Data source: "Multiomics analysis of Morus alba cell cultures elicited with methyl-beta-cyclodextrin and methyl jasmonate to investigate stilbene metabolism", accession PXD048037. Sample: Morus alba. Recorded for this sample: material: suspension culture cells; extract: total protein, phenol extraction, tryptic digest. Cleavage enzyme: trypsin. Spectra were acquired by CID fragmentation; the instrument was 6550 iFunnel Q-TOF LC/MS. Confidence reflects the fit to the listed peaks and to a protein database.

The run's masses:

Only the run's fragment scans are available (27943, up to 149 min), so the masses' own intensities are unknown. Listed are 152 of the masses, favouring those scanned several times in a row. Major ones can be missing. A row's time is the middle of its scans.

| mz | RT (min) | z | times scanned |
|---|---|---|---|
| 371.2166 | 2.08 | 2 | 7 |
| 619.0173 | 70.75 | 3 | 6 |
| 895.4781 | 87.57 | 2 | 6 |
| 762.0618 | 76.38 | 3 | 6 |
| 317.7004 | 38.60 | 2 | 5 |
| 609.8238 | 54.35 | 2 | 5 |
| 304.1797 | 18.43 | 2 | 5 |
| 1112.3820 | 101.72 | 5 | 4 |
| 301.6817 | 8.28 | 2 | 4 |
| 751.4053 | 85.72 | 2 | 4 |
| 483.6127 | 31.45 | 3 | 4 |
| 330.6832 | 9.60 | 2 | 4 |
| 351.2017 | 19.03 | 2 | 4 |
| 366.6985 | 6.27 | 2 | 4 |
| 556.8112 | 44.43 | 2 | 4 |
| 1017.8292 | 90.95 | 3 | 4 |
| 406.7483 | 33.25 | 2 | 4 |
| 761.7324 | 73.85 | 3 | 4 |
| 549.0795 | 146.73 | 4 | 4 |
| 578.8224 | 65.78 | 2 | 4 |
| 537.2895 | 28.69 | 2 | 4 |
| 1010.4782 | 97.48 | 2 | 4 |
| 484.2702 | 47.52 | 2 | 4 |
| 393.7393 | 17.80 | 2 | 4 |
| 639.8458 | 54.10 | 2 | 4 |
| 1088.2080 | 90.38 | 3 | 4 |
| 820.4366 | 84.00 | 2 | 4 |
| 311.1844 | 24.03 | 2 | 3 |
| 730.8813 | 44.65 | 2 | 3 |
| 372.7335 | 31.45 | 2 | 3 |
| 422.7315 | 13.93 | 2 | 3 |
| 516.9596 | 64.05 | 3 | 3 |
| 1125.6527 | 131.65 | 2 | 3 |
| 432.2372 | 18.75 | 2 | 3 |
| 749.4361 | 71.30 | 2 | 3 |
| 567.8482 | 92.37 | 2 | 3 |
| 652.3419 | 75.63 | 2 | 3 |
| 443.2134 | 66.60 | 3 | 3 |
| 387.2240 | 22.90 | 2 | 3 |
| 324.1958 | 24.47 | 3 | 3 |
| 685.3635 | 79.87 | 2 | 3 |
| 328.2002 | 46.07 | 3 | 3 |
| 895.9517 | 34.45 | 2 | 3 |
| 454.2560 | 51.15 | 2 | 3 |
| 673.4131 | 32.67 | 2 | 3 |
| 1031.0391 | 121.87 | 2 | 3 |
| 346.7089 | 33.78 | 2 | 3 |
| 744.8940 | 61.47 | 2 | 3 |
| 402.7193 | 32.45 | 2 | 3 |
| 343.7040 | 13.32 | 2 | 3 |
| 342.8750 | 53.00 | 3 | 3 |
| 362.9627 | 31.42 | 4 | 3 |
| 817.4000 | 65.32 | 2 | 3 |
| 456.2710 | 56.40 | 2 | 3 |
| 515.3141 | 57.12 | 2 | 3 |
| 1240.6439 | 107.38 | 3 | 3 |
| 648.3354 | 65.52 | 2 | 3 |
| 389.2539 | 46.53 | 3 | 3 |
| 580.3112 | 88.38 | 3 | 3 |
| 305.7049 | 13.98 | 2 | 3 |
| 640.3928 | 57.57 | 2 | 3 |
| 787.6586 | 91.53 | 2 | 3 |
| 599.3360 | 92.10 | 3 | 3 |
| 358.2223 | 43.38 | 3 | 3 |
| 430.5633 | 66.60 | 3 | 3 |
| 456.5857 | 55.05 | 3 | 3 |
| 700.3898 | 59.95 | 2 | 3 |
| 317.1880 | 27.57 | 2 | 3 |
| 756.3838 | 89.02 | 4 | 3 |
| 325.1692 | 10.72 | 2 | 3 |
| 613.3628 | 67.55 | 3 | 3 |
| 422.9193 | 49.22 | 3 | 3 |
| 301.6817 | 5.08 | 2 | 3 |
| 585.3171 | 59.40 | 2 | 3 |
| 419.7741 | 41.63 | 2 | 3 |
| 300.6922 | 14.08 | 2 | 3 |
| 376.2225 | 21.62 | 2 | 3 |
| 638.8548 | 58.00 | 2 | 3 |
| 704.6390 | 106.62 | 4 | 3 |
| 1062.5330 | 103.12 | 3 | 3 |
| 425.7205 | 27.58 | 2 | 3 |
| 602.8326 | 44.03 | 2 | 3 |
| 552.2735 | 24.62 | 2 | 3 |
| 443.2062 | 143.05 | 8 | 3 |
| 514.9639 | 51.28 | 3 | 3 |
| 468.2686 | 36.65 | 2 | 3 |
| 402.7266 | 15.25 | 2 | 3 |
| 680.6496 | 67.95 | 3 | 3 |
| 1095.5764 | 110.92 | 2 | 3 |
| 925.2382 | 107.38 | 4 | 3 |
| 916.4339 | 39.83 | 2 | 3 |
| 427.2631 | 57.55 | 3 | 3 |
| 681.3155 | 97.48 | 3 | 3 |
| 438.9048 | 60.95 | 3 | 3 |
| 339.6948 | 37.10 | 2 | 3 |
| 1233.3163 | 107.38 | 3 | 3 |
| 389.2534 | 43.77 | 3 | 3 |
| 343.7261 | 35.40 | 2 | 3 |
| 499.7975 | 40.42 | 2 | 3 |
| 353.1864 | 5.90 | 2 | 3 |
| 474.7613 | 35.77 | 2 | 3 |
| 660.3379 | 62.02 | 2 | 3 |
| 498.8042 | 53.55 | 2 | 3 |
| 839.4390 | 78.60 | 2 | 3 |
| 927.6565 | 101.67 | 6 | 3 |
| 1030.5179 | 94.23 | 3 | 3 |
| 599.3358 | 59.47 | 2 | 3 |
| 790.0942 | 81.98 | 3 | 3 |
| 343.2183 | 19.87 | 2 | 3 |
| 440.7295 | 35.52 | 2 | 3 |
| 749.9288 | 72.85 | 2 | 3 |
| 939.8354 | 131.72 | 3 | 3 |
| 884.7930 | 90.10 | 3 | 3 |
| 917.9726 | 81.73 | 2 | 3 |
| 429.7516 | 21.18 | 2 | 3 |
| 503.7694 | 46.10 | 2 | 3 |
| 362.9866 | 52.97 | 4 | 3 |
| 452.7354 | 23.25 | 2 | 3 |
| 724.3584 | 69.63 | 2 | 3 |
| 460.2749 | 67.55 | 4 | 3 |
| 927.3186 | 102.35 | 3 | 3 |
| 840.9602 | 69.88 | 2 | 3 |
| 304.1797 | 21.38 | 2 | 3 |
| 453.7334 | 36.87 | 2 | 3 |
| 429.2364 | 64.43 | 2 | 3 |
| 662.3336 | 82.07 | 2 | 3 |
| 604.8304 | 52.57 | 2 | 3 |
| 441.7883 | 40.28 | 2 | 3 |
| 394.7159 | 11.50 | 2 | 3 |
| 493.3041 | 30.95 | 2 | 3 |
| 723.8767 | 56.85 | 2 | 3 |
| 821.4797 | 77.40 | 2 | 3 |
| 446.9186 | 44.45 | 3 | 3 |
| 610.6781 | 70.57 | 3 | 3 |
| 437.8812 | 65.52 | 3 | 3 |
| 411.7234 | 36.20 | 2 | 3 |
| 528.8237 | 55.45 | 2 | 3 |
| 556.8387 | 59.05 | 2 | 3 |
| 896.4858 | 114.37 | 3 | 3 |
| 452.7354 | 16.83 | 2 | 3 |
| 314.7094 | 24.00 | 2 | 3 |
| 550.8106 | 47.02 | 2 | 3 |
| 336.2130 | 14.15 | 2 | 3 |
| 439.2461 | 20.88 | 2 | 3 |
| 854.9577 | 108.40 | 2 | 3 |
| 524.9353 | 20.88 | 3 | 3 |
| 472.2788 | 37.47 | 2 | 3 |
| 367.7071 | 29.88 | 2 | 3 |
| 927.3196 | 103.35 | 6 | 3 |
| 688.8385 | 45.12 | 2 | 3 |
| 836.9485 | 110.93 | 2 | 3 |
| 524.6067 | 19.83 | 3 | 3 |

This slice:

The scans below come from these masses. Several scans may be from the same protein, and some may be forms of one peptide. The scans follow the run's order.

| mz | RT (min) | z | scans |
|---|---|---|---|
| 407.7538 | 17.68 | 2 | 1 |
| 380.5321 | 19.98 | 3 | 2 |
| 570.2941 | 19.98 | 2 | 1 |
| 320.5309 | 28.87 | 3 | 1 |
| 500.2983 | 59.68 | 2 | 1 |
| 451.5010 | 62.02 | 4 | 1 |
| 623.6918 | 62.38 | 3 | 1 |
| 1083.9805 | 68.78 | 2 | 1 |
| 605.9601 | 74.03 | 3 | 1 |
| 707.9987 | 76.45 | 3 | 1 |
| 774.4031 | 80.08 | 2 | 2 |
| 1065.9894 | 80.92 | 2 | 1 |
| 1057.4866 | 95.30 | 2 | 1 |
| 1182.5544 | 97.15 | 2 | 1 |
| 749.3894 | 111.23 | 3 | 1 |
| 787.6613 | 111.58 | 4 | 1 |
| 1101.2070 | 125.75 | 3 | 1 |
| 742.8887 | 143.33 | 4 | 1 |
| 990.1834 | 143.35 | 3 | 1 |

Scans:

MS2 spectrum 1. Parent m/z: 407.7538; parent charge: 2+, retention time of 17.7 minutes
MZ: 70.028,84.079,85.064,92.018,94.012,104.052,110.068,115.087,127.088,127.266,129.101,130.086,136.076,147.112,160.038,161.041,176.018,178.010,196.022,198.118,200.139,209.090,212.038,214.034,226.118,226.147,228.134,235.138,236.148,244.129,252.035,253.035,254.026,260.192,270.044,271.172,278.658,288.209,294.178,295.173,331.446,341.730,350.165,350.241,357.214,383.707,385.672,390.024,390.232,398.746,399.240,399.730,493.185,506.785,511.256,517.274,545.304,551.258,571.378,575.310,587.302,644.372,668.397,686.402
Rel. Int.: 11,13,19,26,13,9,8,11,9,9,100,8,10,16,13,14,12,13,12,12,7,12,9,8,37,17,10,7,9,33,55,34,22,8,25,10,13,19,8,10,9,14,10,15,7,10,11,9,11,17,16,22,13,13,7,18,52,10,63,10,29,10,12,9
Peptide call: KDLTPIK (firm)
From: isoleucine--tRNA ligase (L484_023524, W9RHD2, Morus notabilis)
Peak annotations:
ion	m/z
y1	147.112
y2	260.192
y5	571.378
y6	686.402
b2	244.129
b3	357.214
b6	668.397
y1-H2O	129.101
y1-NH3	130.086
b2-H2O	226.118
parent-H2O++	398.746
parent-NH3++	399.240
Imm-K-NH3	84.079

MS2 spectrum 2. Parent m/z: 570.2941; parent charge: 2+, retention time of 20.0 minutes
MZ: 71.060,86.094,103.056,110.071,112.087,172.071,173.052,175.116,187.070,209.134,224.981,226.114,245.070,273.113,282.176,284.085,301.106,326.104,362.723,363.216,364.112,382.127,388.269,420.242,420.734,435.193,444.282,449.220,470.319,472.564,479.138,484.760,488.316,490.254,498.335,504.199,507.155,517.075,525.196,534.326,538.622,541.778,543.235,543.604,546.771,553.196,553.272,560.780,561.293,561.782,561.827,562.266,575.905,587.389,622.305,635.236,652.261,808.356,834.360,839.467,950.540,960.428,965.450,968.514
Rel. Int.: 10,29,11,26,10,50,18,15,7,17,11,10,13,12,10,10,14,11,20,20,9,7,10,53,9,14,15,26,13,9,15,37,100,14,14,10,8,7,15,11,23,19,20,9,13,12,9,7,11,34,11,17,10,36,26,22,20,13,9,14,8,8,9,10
Peptide call: GNEDHVTVIR (firm)
From: a variant or close relative of 14-3-3 protein 4 (L484_008661, W9RXJ7, Morus notabilis)
Peak annotations:
ion	m/z
y1	175.116
y4	488.316
y5	587.389
y6++	362.723
y7	839.467
y7++	420.242
y8	968.514
y8++	484.760
y9++	541.778
b2	172.071
b3	301.106
b5	553.196
b6	652.261
b9	965.450
b3-NH3	284.085
b6-NH3	635.236
b8-H2O	834.360
a3	273.113
parent-H2O++	561.293
parent-NH3++	561.782
Imm-L/I	86.094
Imm-H	110.071
Imm-R-NH3	112.087

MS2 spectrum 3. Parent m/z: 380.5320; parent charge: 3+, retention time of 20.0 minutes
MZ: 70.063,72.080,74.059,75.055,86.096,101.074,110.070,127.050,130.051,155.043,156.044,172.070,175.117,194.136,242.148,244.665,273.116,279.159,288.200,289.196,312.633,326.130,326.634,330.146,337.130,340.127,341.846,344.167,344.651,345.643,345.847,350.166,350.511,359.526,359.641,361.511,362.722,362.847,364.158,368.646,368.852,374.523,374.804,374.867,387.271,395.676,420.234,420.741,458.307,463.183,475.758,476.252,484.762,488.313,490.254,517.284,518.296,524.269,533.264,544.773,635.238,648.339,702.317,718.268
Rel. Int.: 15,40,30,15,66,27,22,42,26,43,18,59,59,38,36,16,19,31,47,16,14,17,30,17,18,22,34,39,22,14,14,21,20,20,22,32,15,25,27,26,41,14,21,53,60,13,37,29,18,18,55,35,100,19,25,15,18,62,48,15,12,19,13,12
Same neutral mass as scan 2, at another charge and at about the same time. The peaks in common include scan 2's b2, y1, y4, y6++, y7++ and y8++.
Peptide call: GNEDHVTVIR (firm)
From: a variant or close relative of 14-3-3 protein 4 (L484_008661, W9RXJ7, Morus notabilis)
Peak annotations:
ion	m/z
y1	175.117
y2	288.200
y3	387.271
y3++	194.136
y4	488.313
y4++	244.665
y6++	362.722
y7++	420.234
y8++	484.762
b2	172.070
b6++	326.634
y8-H2O++	475.758
y9-NH3++	533.264
b2-NH3	155.043
b6-NH3	635.238
b7-NH3++	368.646
a3	273.116
parent-H2O+++	374.523
Imm-V	72.080
Imm-T	74.059
Imm-L/I	86.096
Imm-H	110.070

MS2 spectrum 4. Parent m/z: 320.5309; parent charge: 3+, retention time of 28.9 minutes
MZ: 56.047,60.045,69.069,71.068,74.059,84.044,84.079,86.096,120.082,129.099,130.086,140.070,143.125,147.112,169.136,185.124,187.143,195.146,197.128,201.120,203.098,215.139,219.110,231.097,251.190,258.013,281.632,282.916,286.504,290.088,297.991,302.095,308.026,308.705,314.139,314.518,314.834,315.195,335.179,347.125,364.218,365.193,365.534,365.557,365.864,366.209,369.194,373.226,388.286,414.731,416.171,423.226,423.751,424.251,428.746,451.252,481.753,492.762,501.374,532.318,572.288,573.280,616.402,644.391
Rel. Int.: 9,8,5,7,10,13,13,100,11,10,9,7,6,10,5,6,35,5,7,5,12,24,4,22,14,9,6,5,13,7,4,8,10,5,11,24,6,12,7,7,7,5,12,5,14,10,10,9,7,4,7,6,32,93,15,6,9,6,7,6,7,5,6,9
Peptide call: TIDEKILK (fair)
From: Glutamyl-tRNA(Gln) amidotransferase subunit B, chloroplastic/mitochondrial (GATB, W9SGF2, Morus notabilis), if the peptide is right
Peak annotations:
ion	m/z
y1	147.112
y1++	74.059
y3++	187.143
y4	501.374
y4++	251.190
y6++	373.226
b2	215.139
y1-NH3	130.086
y6-H2O++	364.218
b2-H2O	197.128
Imm-E-H2O	84.044
Imm-K-NH3	84.079
Imm-L/I	86.096

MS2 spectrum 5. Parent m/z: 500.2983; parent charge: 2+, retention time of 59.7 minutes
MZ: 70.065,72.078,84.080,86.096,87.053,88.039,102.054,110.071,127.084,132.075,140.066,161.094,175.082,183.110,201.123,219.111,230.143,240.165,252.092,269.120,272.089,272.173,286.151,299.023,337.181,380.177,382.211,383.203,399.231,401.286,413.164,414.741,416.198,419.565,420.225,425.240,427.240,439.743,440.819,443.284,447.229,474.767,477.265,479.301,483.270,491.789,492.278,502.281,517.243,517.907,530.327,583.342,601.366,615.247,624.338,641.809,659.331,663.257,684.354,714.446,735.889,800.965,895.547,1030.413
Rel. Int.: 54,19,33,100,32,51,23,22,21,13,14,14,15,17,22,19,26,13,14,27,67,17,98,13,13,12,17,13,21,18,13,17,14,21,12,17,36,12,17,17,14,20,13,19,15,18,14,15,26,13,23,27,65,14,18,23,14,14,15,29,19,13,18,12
Peptide call: NK(carb)LAELLR (good)
From: Heat shock cognate protein 80 (L484_020213, W9RXY8, Morus notabilis)
Peak annotations:
ion	m/z
y3	401.286
y4	530.327
y5	601.366
y6	714.446
y7++	443.284
b2	286.151
b3	399.231
b2-NH3	269.120
b3-NH3	382.211
parent-NH3++	491.789
Imm-L/I	86.096
Imm-E	102.054

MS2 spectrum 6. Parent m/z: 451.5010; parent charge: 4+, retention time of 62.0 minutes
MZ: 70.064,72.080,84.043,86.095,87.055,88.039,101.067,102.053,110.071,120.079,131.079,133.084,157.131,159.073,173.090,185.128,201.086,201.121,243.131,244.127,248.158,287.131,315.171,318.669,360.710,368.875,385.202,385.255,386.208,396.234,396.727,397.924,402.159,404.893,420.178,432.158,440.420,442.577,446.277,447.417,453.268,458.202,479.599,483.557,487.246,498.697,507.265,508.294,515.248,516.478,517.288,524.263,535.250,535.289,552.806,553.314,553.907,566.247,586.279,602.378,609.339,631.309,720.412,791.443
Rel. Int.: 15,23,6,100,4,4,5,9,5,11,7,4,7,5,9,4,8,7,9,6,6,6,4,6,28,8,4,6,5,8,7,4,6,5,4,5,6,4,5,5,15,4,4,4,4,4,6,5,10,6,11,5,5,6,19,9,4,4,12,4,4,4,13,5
Peptide call: SAQDIALAELAPTHPIR (firm)
From: 14-3-3 protein 4 (L484_008661, W9RXJ7, Morus notabilis)
Peak annotations:
ion	m/z
y3	385.255
y6	720.412
y6++	360.710
y7	791.443
y7++	396.234
y9++	517.288
y10++	552.806
y10+++	368.875
y11++	609.339
b2	159.073
b3	287.131
b4	402.159
b5	515.248
b6	586.279
y9-H2O++	508.294
a2	131.079
a5	487.246
internal IA-CO	157.131
internal AE-CO	173.090
internal IA	185.128
internal AE	201.086
internal EL	243.131
internal ALAE	385.202
Imm-P	70.064
Imm-E-H2O	84.043
Imm-L/I	86.095
Imm-D	88.039
Imm-E	102.053
Imm-H	110.071

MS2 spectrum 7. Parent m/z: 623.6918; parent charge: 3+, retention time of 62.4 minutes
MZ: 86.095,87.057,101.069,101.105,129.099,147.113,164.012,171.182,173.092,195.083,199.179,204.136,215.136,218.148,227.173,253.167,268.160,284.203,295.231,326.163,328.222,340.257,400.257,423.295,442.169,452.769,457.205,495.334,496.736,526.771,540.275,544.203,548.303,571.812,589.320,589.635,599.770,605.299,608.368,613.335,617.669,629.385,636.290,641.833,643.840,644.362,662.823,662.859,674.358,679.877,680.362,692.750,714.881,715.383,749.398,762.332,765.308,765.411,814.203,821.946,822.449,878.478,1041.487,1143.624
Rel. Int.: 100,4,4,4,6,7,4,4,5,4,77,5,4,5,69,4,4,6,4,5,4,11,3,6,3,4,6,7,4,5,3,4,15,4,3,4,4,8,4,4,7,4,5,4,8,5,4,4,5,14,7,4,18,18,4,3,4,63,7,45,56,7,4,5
Peptide call: ILITAASGGVGHYAVQLAK (good)
From: Putative quinone-oxidoreductase-like protein (L484_015814, W9RLQ1, Morus notabilis)
Peak annotations:
ion	m/z
y1	147.113
y2	218.148
y6	629.385
y11++	571.812
y13++	643.840
y15++	714.881
y16++	765.411
y17++	821.946
y18++	878.478
b2	227.173
b3	340.257
b4-H2O	423.295
a2	199.179
internal TA	173.092
internal IT	215.136
internal LIT	328.222
Imm-L/I	86.095
Imm-Q	101.069
Imm-K	101.105
y15++ 13C	715.383
y17++ 13C	822.449

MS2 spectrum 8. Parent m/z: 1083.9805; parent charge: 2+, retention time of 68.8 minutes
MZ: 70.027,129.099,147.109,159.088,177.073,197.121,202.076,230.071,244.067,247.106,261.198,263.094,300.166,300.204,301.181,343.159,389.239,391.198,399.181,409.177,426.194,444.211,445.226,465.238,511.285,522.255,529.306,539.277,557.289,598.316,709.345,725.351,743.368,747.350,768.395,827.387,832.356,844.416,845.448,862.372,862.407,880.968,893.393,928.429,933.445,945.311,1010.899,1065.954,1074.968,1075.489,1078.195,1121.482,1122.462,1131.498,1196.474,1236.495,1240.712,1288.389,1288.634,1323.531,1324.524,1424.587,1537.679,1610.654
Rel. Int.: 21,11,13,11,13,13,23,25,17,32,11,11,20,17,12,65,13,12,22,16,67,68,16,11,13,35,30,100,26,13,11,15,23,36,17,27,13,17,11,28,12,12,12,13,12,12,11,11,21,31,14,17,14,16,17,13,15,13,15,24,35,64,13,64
Peptide call: DNLTLWTSDMQDDGADEIK (firm)
From: a variant or close relative of 14-3-3 protein 4 (L484_008661, W9RXJ7, Morus notabilis)
Peak annotations:
ion	m/z
y3	389.239
y7	747.350
y8	862.372
y10	1121.482
y11	1236.495
y12	1323.531
y13	1424.587
y14	1610.654
b3	343.159
b4	444.211
b5	557.289
b6	743.368
b7	844.416
b4-H2O	426.194
b5-H2O	539.277
b6-H2O	725.351
b7-NH3	827.387
parent-H2O++	1074.968
y12 13C	1324.524

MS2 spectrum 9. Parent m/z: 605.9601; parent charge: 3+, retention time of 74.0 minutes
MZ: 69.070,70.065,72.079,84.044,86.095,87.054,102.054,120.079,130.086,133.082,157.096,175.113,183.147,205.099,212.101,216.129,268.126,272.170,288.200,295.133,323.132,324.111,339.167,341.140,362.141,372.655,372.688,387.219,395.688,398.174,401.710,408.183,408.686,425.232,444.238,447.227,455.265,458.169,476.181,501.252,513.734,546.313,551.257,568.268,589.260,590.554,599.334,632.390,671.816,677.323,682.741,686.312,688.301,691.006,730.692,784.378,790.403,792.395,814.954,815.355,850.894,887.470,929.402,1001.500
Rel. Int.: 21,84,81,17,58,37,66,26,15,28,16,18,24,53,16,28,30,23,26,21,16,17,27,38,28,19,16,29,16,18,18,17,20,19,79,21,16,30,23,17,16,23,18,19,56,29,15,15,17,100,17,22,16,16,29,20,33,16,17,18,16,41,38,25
Peptide call: TMEINPENPIMEELR (firm)
From: Heat shock cognate protein 80 (L484_020213, W9RXY8, Morus notabilis)
Peak annotations:
ion	m/z
y2	288.200
y5	677.323
y5++	339.167
y6	790.403
y7	887.470
y7++	444.238
y8	1001.500
y8++	501.252
y13++	792.395
b3	362.141
b5	589.260
b6	686.312
b7	815.355
b8	929.402
a2	205.099
Imm-P	70.065
Imm-E-H2O	84.044
Imm-L/I	86.095
Imm-N	87.054
Imm-E	102.054

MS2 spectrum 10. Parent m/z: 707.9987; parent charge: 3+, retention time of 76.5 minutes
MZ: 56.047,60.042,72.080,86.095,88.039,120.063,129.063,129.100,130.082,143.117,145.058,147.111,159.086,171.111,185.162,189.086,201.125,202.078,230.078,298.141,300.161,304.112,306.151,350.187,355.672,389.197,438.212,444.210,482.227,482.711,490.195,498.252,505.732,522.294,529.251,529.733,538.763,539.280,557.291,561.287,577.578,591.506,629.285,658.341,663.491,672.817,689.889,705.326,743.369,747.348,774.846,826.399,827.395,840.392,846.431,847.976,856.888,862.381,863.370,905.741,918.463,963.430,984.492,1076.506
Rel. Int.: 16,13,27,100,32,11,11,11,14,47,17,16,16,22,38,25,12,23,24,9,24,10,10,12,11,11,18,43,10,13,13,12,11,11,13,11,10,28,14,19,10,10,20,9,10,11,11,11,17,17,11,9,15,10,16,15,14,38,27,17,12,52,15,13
Peptide call: DNLTLWTSDITDDAGDEIK (firm)
From: 14-3-3 protein 4 (L484_008661, W9RXJ7, Morus notabilis)
Peak annotations:
ion	m/z
y1	147.111
y5	561.287
y7	747.348
y8	862.381
y9	963.430
y10	1076.506
y10++	538.763
b2	230.078
b4	444.210
b5	557.291
b6	743.369
y14-NH3++	774.846
b5-H2O	539.280
b7-H2O	826.399
b7-NH3	827.395
a1	88.039
a2	202.078
internal TS	189.086
internal TSD	304.112
internal WTSD	490.195
Imm-L/I	86.095

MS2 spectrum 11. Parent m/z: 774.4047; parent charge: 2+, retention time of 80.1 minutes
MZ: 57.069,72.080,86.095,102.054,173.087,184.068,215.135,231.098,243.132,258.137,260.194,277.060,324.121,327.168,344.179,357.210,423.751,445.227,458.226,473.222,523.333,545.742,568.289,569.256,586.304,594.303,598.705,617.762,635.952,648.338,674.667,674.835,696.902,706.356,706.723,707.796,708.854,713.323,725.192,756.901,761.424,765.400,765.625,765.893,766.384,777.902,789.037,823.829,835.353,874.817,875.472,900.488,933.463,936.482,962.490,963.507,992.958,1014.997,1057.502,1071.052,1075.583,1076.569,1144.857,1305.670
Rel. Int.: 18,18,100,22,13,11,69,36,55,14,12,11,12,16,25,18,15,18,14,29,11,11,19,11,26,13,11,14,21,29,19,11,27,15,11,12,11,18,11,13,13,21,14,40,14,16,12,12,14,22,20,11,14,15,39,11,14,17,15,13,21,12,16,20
Peptide call: IETELSNICDGILK (firm)
From: a variant or close relative of 14-3-3 protein 4 (L484_008661, W9RXJ7, Morus notabilis)
Peak annotations:
ion	m/z
y2	260.194
y6	648.338
y7	761.424
y8	875.472
y9	962.490
y10	1075.583
y12	1305.670
b2	243.132
b3	344.179
b4	473.222
b5	586.304
y11-NH3++	594.303
y13-H2O++	708.854
b5-H2O	568.289
a2	215.135
a4	445.227
parent-H2O++	765.400
parent-NH3++	765.893
internal ET	231.098
Imm-L/I	86.095
Imm-E	102.054

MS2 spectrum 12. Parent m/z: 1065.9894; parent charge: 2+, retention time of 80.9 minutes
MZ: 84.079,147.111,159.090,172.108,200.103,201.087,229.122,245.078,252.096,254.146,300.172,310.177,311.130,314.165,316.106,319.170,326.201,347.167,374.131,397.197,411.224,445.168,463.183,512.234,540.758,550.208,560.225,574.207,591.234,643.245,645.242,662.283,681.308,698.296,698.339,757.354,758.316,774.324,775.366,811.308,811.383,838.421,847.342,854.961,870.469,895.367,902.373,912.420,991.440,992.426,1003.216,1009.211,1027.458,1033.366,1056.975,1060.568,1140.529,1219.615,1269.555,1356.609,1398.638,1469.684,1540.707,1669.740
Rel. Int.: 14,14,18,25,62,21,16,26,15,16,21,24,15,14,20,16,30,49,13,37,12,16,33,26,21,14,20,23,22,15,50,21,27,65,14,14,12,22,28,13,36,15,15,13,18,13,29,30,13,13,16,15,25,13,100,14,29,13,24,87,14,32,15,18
Peptide call: QAFDEAISELDTLGEDSYK (firm)
From: 14-3-3 protein 4 (L484_008661, W9RXJ7, Morus notabilis)
Peak annotations:
ion	m/z
y1	147.111
y2	310.177
y4	512.234
y6	698.296
y7	811.383
y8	912.420
y9	1027.458
y10	1140.529
y11	1269.555
y12	1356.609
y13	1469.684
y14	1540.707
y15	1669.740
b2	200.103
b3	347.167
b5	591.234
b6	662.283
b7	775.366
b9	991.440
b4-NH3	445.168
b5-NH3	574.207
b6-NH3	645.242
b7-H2O	757.354
a2	172.108
a3	319.170
parent-H2O++	1056.975
internal EA	201.087
internal AFDE	463.183

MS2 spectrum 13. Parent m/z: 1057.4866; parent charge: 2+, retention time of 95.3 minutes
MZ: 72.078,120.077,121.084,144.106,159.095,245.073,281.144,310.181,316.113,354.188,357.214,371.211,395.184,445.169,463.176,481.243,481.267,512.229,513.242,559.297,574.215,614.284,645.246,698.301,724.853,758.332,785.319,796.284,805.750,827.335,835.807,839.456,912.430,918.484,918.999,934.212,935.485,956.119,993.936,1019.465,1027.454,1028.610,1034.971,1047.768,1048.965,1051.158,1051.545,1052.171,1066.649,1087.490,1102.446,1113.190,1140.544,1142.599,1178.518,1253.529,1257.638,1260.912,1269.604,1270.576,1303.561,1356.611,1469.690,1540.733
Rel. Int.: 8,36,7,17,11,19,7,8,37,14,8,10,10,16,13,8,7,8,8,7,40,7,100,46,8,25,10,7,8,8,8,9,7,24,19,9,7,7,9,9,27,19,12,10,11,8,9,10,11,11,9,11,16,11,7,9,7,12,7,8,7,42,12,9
Compared with scan 12, this peptide measures about 17.01 Da lighter. The peaks in common include scan 12's y4, y6, y8, y9, y10, y12, y13 and y14. Shifted by that mass: that scan's b5 to 574.215.
Peptide call: (pyro)-QAFDEAISELDTLGEDSYK (good)
From: 14-3-3 protein 4 (L484_008661, W9RXJ7, Morus notabilis)
Peak annotations:
ion	m/z
y2	310.181
y4	512.229
y6	698.301
y8	912.430
y9	1027.454
y10	1140.544
y11	1269.604
y12	1356.611
y13	1469.690
y14	1540.733
b4	445.169
b5	574.215
b6	645.246
b7	758.332
b10	1087.490
b12	1303.561
parent-NH3++	1048.965
internal DEA	316.113

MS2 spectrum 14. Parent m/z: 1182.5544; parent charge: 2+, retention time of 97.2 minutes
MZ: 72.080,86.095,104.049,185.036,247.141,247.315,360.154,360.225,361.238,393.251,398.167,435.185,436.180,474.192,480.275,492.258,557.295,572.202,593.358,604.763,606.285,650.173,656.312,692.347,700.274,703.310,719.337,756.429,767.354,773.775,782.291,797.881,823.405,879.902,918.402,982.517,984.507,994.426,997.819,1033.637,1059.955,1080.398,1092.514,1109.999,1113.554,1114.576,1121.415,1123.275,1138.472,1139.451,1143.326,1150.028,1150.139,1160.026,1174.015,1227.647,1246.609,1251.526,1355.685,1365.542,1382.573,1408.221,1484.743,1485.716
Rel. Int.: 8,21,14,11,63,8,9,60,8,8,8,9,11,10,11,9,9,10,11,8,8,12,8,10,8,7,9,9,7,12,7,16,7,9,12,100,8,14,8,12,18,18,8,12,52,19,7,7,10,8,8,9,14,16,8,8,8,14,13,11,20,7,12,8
Peptide call: VFIMDNC(cam)EELMPEYLSFVK (firm)
From: Heat shock cognate protein 80 (L484_020213, W9RXY8, Morus notabilis)
Peak annotations:
ion	m/z
y3	393.251
y4	480.275
y5	593.358
y6	756.429
y8	982.517
y9	1113.554
y9++	557.295
y11	1355.685
y12	1484.743
y14++	879.902
b2	247.141
b3	360.225
b5	606.285
b9	1138.472
b10	1251.526
b11	1382.573
y16-NH3++	994.426
b6-NH3	703.310
b9-NH3	1121.415
b11-NH3	1365.542
parent-NH3++	1174.015
internal IMD	360.154
Imm-V	72.080
Imm-L/I	86.095
Imm-M	104.049

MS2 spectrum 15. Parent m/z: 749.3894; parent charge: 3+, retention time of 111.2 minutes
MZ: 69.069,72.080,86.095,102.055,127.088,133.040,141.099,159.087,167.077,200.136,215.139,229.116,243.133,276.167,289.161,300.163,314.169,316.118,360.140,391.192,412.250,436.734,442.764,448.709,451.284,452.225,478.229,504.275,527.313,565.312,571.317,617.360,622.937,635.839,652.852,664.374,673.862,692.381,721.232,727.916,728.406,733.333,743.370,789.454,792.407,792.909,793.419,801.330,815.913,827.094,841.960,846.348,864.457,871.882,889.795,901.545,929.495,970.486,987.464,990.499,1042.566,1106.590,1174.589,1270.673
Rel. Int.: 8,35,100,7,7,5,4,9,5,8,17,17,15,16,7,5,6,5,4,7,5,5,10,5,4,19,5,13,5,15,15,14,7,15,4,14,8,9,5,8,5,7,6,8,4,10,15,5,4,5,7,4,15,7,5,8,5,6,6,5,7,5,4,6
Peptide call: IETELSNIC(cam)DGILK(carb)LLDTR (tentative)
From: a variant or close relative of 14-3-3 protein 4 (L484_008661, W9RXJ7, Morus notabilis), if the peptide is right
Peak annotations:
ion	m/z
y2	276.167
y3	391.192
y4	504.275
y5	617.360
y7	901.545
y7++	451.284
y11++	673.862
b2	243.133
y7-NH3++	442.764
a2	215.139
internal ETE	360.140
Imm-L/I	86.095
Imm-E	102.055

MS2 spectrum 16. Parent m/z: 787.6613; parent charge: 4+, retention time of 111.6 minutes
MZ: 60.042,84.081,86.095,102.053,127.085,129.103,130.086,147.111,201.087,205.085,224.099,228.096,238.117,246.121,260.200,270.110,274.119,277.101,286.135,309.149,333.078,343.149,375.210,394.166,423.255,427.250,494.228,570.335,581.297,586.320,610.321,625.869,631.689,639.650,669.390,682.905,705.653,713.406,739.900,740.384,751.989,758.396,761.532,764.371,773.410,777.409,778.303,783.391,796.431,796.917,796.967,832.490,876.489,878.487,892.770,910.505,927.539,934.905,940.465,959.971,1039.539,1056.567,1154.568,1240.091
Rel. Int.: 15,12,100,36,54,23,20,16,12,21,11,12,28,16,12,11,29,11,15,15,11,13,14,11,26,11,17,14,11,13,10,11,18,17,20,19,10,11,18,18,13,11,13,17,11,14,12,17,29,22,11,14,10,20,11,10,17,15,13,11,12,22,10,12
Peptide call: IC(cam)DGILNLLESHLIPSASSAESK(carb)VFYLK (tentative)
From: 14-3-3 protein 4 (L484_008661, W9RXJ7, Morus notabilis), if the peptide is right
Peak annotations:
ion	m/z
y1	147.111
y2	260.200
y3	423.255
y4	570.335
y5	669.390
y7	927.539
y8	1056.567
b2	274.119
b13++	739.900
b14++	796.431
b22++	1154.568
y1-H2O	129.103
y1-NH3	130.086
y7-NH3	910.505
y8-NH3	1039.539
a2	246.121
parent-NH3++++	783.391
Imm-K-NH3	84.081
Imm-L/I	86.095
Imm-E	102.053

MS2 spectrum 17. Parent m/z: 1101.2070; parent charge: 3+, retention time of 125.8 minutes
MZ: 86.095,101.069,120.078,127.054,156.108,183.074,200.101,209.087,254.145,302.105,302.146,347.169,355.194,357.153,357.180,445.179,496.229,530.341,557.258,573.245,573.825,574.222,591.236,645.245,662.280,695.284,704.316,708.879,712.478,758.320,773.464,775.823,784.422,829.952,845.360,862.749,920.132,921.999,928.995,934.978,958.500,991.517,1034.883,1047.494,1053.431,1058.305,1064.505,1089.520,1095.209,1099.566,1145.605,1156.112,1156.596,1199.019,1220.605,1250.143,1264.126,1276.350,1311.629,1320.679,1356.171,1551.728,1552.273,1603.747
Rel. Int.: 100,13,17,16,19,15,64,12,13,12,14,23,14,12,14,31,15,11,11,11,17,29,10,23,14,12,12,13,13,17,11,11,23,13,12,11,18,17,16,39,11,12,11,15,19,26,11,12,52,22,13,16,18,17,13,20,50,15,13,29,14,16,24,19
Against scan 12, the neutral mass is about 1170.63 Da heavier. Recurring here: scan 12's b2, b3, b5 and b6.
Peptide call: QAFDEAISELDTLGEDSYKDSTLIMQLLR (good)
From: 14-3-3 protein 4 (L484_008661, W9RXJ7, Morus notabilis)
Peak annotations:
ion	m/z
y6	773.464
y13++	784.422
y16++	934.978
y17++	991.517
y19++	1099.566
y20++	1156.112
y21++	1220.605
y22++	1264.126
y23++	1320.679
y24++	1356.171
y27++	1551.728
b2	200.101
b3	347.169
b5	591.236
b6	662.280
b2-NH3	183.074
b4-NH3	445.179
b5-NH3	574.222
b6-NH3	645.245
b7-NH3	758.320
b8-NH3	845.360
a1	101.069
parent-H2O+++	1095.209
Imm-L/I	86.095
Imm-F	120.078

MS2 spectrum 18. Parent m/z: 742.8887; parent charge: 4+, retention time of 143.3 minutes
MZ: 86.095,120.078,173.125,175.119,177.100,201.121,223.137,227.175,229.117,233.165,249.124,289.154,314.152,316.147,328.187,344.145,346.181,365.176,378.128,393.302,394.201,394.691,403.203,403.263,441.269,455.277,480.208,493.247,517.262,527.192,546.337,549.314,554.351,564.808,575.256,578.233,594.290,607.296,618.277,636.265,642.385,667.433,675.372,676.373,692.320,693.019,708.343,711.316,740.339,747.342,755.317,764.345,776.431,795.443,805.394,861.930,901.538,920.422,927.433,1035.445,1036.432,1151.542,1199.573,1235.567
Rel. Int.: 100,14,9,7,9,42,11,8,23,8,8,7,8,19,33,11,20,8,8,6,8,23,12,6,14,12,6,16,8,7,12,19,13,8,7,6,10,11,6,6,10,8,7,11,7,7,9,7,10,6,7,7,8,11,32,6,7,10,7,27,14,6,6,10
Peptide call: DLVLLLFETALLTSGFSLDDPNTFGNR (firm)
From: Heat shock cognate protein 80 (L484_020213, W9RXY8, Morus notabilis)
Peak annotations:
ion	m/z
y1	175.119
y3	346.181
y4	493.247
y5	594.290
y6	708.343
y7	805.394
y7++	403.203
y8	920.422
y9	1035.445
y11	1235.567
y11++	618.277
y21++	1151.542
b2	229.117
b3	328.187
b4	441.269
b5	554.351
b6	667.433
y7-H2O++	394.201
y7-NH3++	394.691
y13-H2O++	711.316
y22-NH3++	1199.573
a2	201.121
internal LL	227.175
internal TF	249.124
internal SLD	316.147
internal LDD	344.145
Imm-L/I	86.095
Imm-F	120.078

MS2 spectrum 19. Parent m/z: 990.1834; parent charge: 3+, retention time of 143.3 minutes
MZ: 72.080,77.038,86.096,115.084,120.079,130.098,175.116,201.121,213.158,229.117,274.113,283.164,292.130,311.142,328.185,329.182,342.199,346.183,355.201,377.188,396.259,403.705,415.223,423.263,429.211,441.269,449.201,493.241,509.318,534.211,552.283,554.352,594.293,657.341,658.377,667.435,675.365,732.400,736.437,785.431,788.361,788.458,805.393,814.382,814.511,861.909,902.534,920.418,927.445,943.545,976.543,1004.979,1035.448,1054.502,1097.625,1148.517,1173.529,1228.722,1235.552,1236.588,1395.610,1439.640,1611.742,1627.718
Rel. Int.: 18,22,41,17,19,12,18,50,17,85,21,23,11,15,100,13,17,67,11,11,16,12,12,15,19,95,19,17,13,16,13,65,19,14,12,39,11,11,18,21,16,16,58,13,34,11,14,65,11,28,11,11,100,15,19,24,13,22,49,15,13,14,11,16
Same neutral mass as scan 18, in a different charge state and at about the same time. Shared peaks include scan 18's y1, y3, y4, y5, y7, y8, y9 and y11.
Peptide call: DLVLLLFETALLTSGFSLDDPNTFGNR (firm)
From: Heat shock cognate protein 80 (L484_020213, W9RXY8, Morus notabilis)
Peak annotations:
ion	m/z
y1	175.116
y3	346.183
y4	493.241
y5	594.293
y7	805.393
y8	920.418
y9	1035.448
y10	1148.517
y11	1235.552
y13	1439.640
y15	1627.718
y15++	814.382
y17++	927.445
b2	229.117
b3	328.185
b4	441.269
b5	554.352
b6	667.435
b7	814.511
b8	943.545
b11	1228.722
y7-NH3	788.361
y16-H2O++	861.909
y19-NH3++	1004.979
b4-H2O	423.263
b10-H2O	1097.625
a2	201.121
internal LV	213.158
internal SGF	292.130
internal FETA	449.201
Imm-V	72.080
Imm-L/I	86.096
Imm-F	120.079

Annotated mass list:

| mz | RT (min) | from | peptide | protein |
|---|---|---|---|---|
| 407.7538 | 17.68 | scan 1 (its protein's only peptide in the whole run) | KDLTPIK | isoleucine--tRNA ligase (W9RHD2) (rests on one peptide) |
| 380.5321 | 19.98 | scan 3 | GNEDHVTVIR | a variant or close relative of 14-3-3 protein 4 (W9RXJ7) |
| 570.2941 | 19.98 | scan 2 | GNEDHVTVIR | a variant or close relative of 14-3-3 protein 4 (W9RXJ7) |
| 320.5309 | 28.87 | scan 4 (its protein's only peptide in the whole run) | TIDEKILK (uncertain) | GATB, if the peptide is right (rests on one peptide) |
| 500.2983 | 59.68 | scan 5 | NK(carb)LAELLR | Heat shock cognate protein 80 (W9RXY8) |
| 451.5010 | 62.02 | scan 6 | SAQDIALAELAPTHPIR | 14-3-3 protein 4 (W9RXJ7) |
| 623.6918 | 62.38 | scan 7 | ILITAASGGVGHYAVQLAK | Putative quinone-oxidoreductase-like protein (W9RLQ1) |
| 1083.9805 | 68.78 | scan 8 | DNLTLWTSDMQDDGADEIK | a variant or close relative of 14-3-3 protein 4 (W9RXJ7) |
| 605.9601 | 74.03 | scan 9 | TMEINPENPIMEELR | Heat shock cognate protein 80 (W9RXY8) |
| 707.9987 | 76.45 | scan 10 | DNLTLWTSDITDDAGDEIK | 14-3-3 protein 4 (W9RXJ7) |
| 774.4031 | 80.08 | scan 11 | IETELSNICDGILK | a variant or close relative of 14-3-3 protein 4 (W9RXJ7) |
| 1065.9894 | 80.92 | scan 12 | QAFDEAISELDTLGEDSYK | 14-3-3 protein 4 (W9RXJ7) |
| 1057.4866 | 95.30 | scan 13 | (pyro)-QAFDEAISELDTLGEDSYK | 14-3-3 protein 4 (W9RXJ7) |
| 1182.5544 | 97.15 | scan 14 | VFIMDNC(cam)EELMPEYLSFVK | Heat shock cognate protein 80 (W9RXY8) |
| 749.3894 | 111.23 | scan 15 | IETELSNIC(cam)DGILK(carb)LLDTR (only a guess) | a variant or close relative of 14-3-3 protein 4 (W9RXJ7), if the peptide is right |
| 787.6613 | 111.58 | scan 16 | IC(cam)DGILNLLESHLIPSASSAESK(carb)VFYLK (only a guess) | 14-3-3 protein 4 (W9RXJ7), if the peptide is right |
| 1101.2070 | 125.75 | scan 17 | QAFDEAISELDTLGEDSYKDSTLIMQLLR | 14-3-3 protein 4 (W9RXJ7) |
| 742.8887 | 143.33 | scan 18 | DLVLLLFETALLTSGFSLDDPNTFGNR | Heat shock cognate protein 80 (W9RXY8) |
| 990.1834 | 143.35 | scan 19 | DLVLLLFETALLTSGFSLDDPNTFGNR | Heat shock cognate protein 80 (W9RXY8) |

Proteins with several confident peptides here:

- Scans 2, 3, 6, 8, 10, 11, 12, 13 and 17: 7 peptides of 14-3-3 protein 4 (L484_008661, W9RXJ7, Morus notabilis) or of its close relatives. Scans 15 and 16 may belong here too.
- Scans 5, 9, 14, 18 and 19: 4 peptides of Heat shock cognate protein 80 (L484_020213, W9RXY8, Morus notabilis). These scans cover residues 339-357, 428-435, 604-618 and 632-658 of its 732 residues.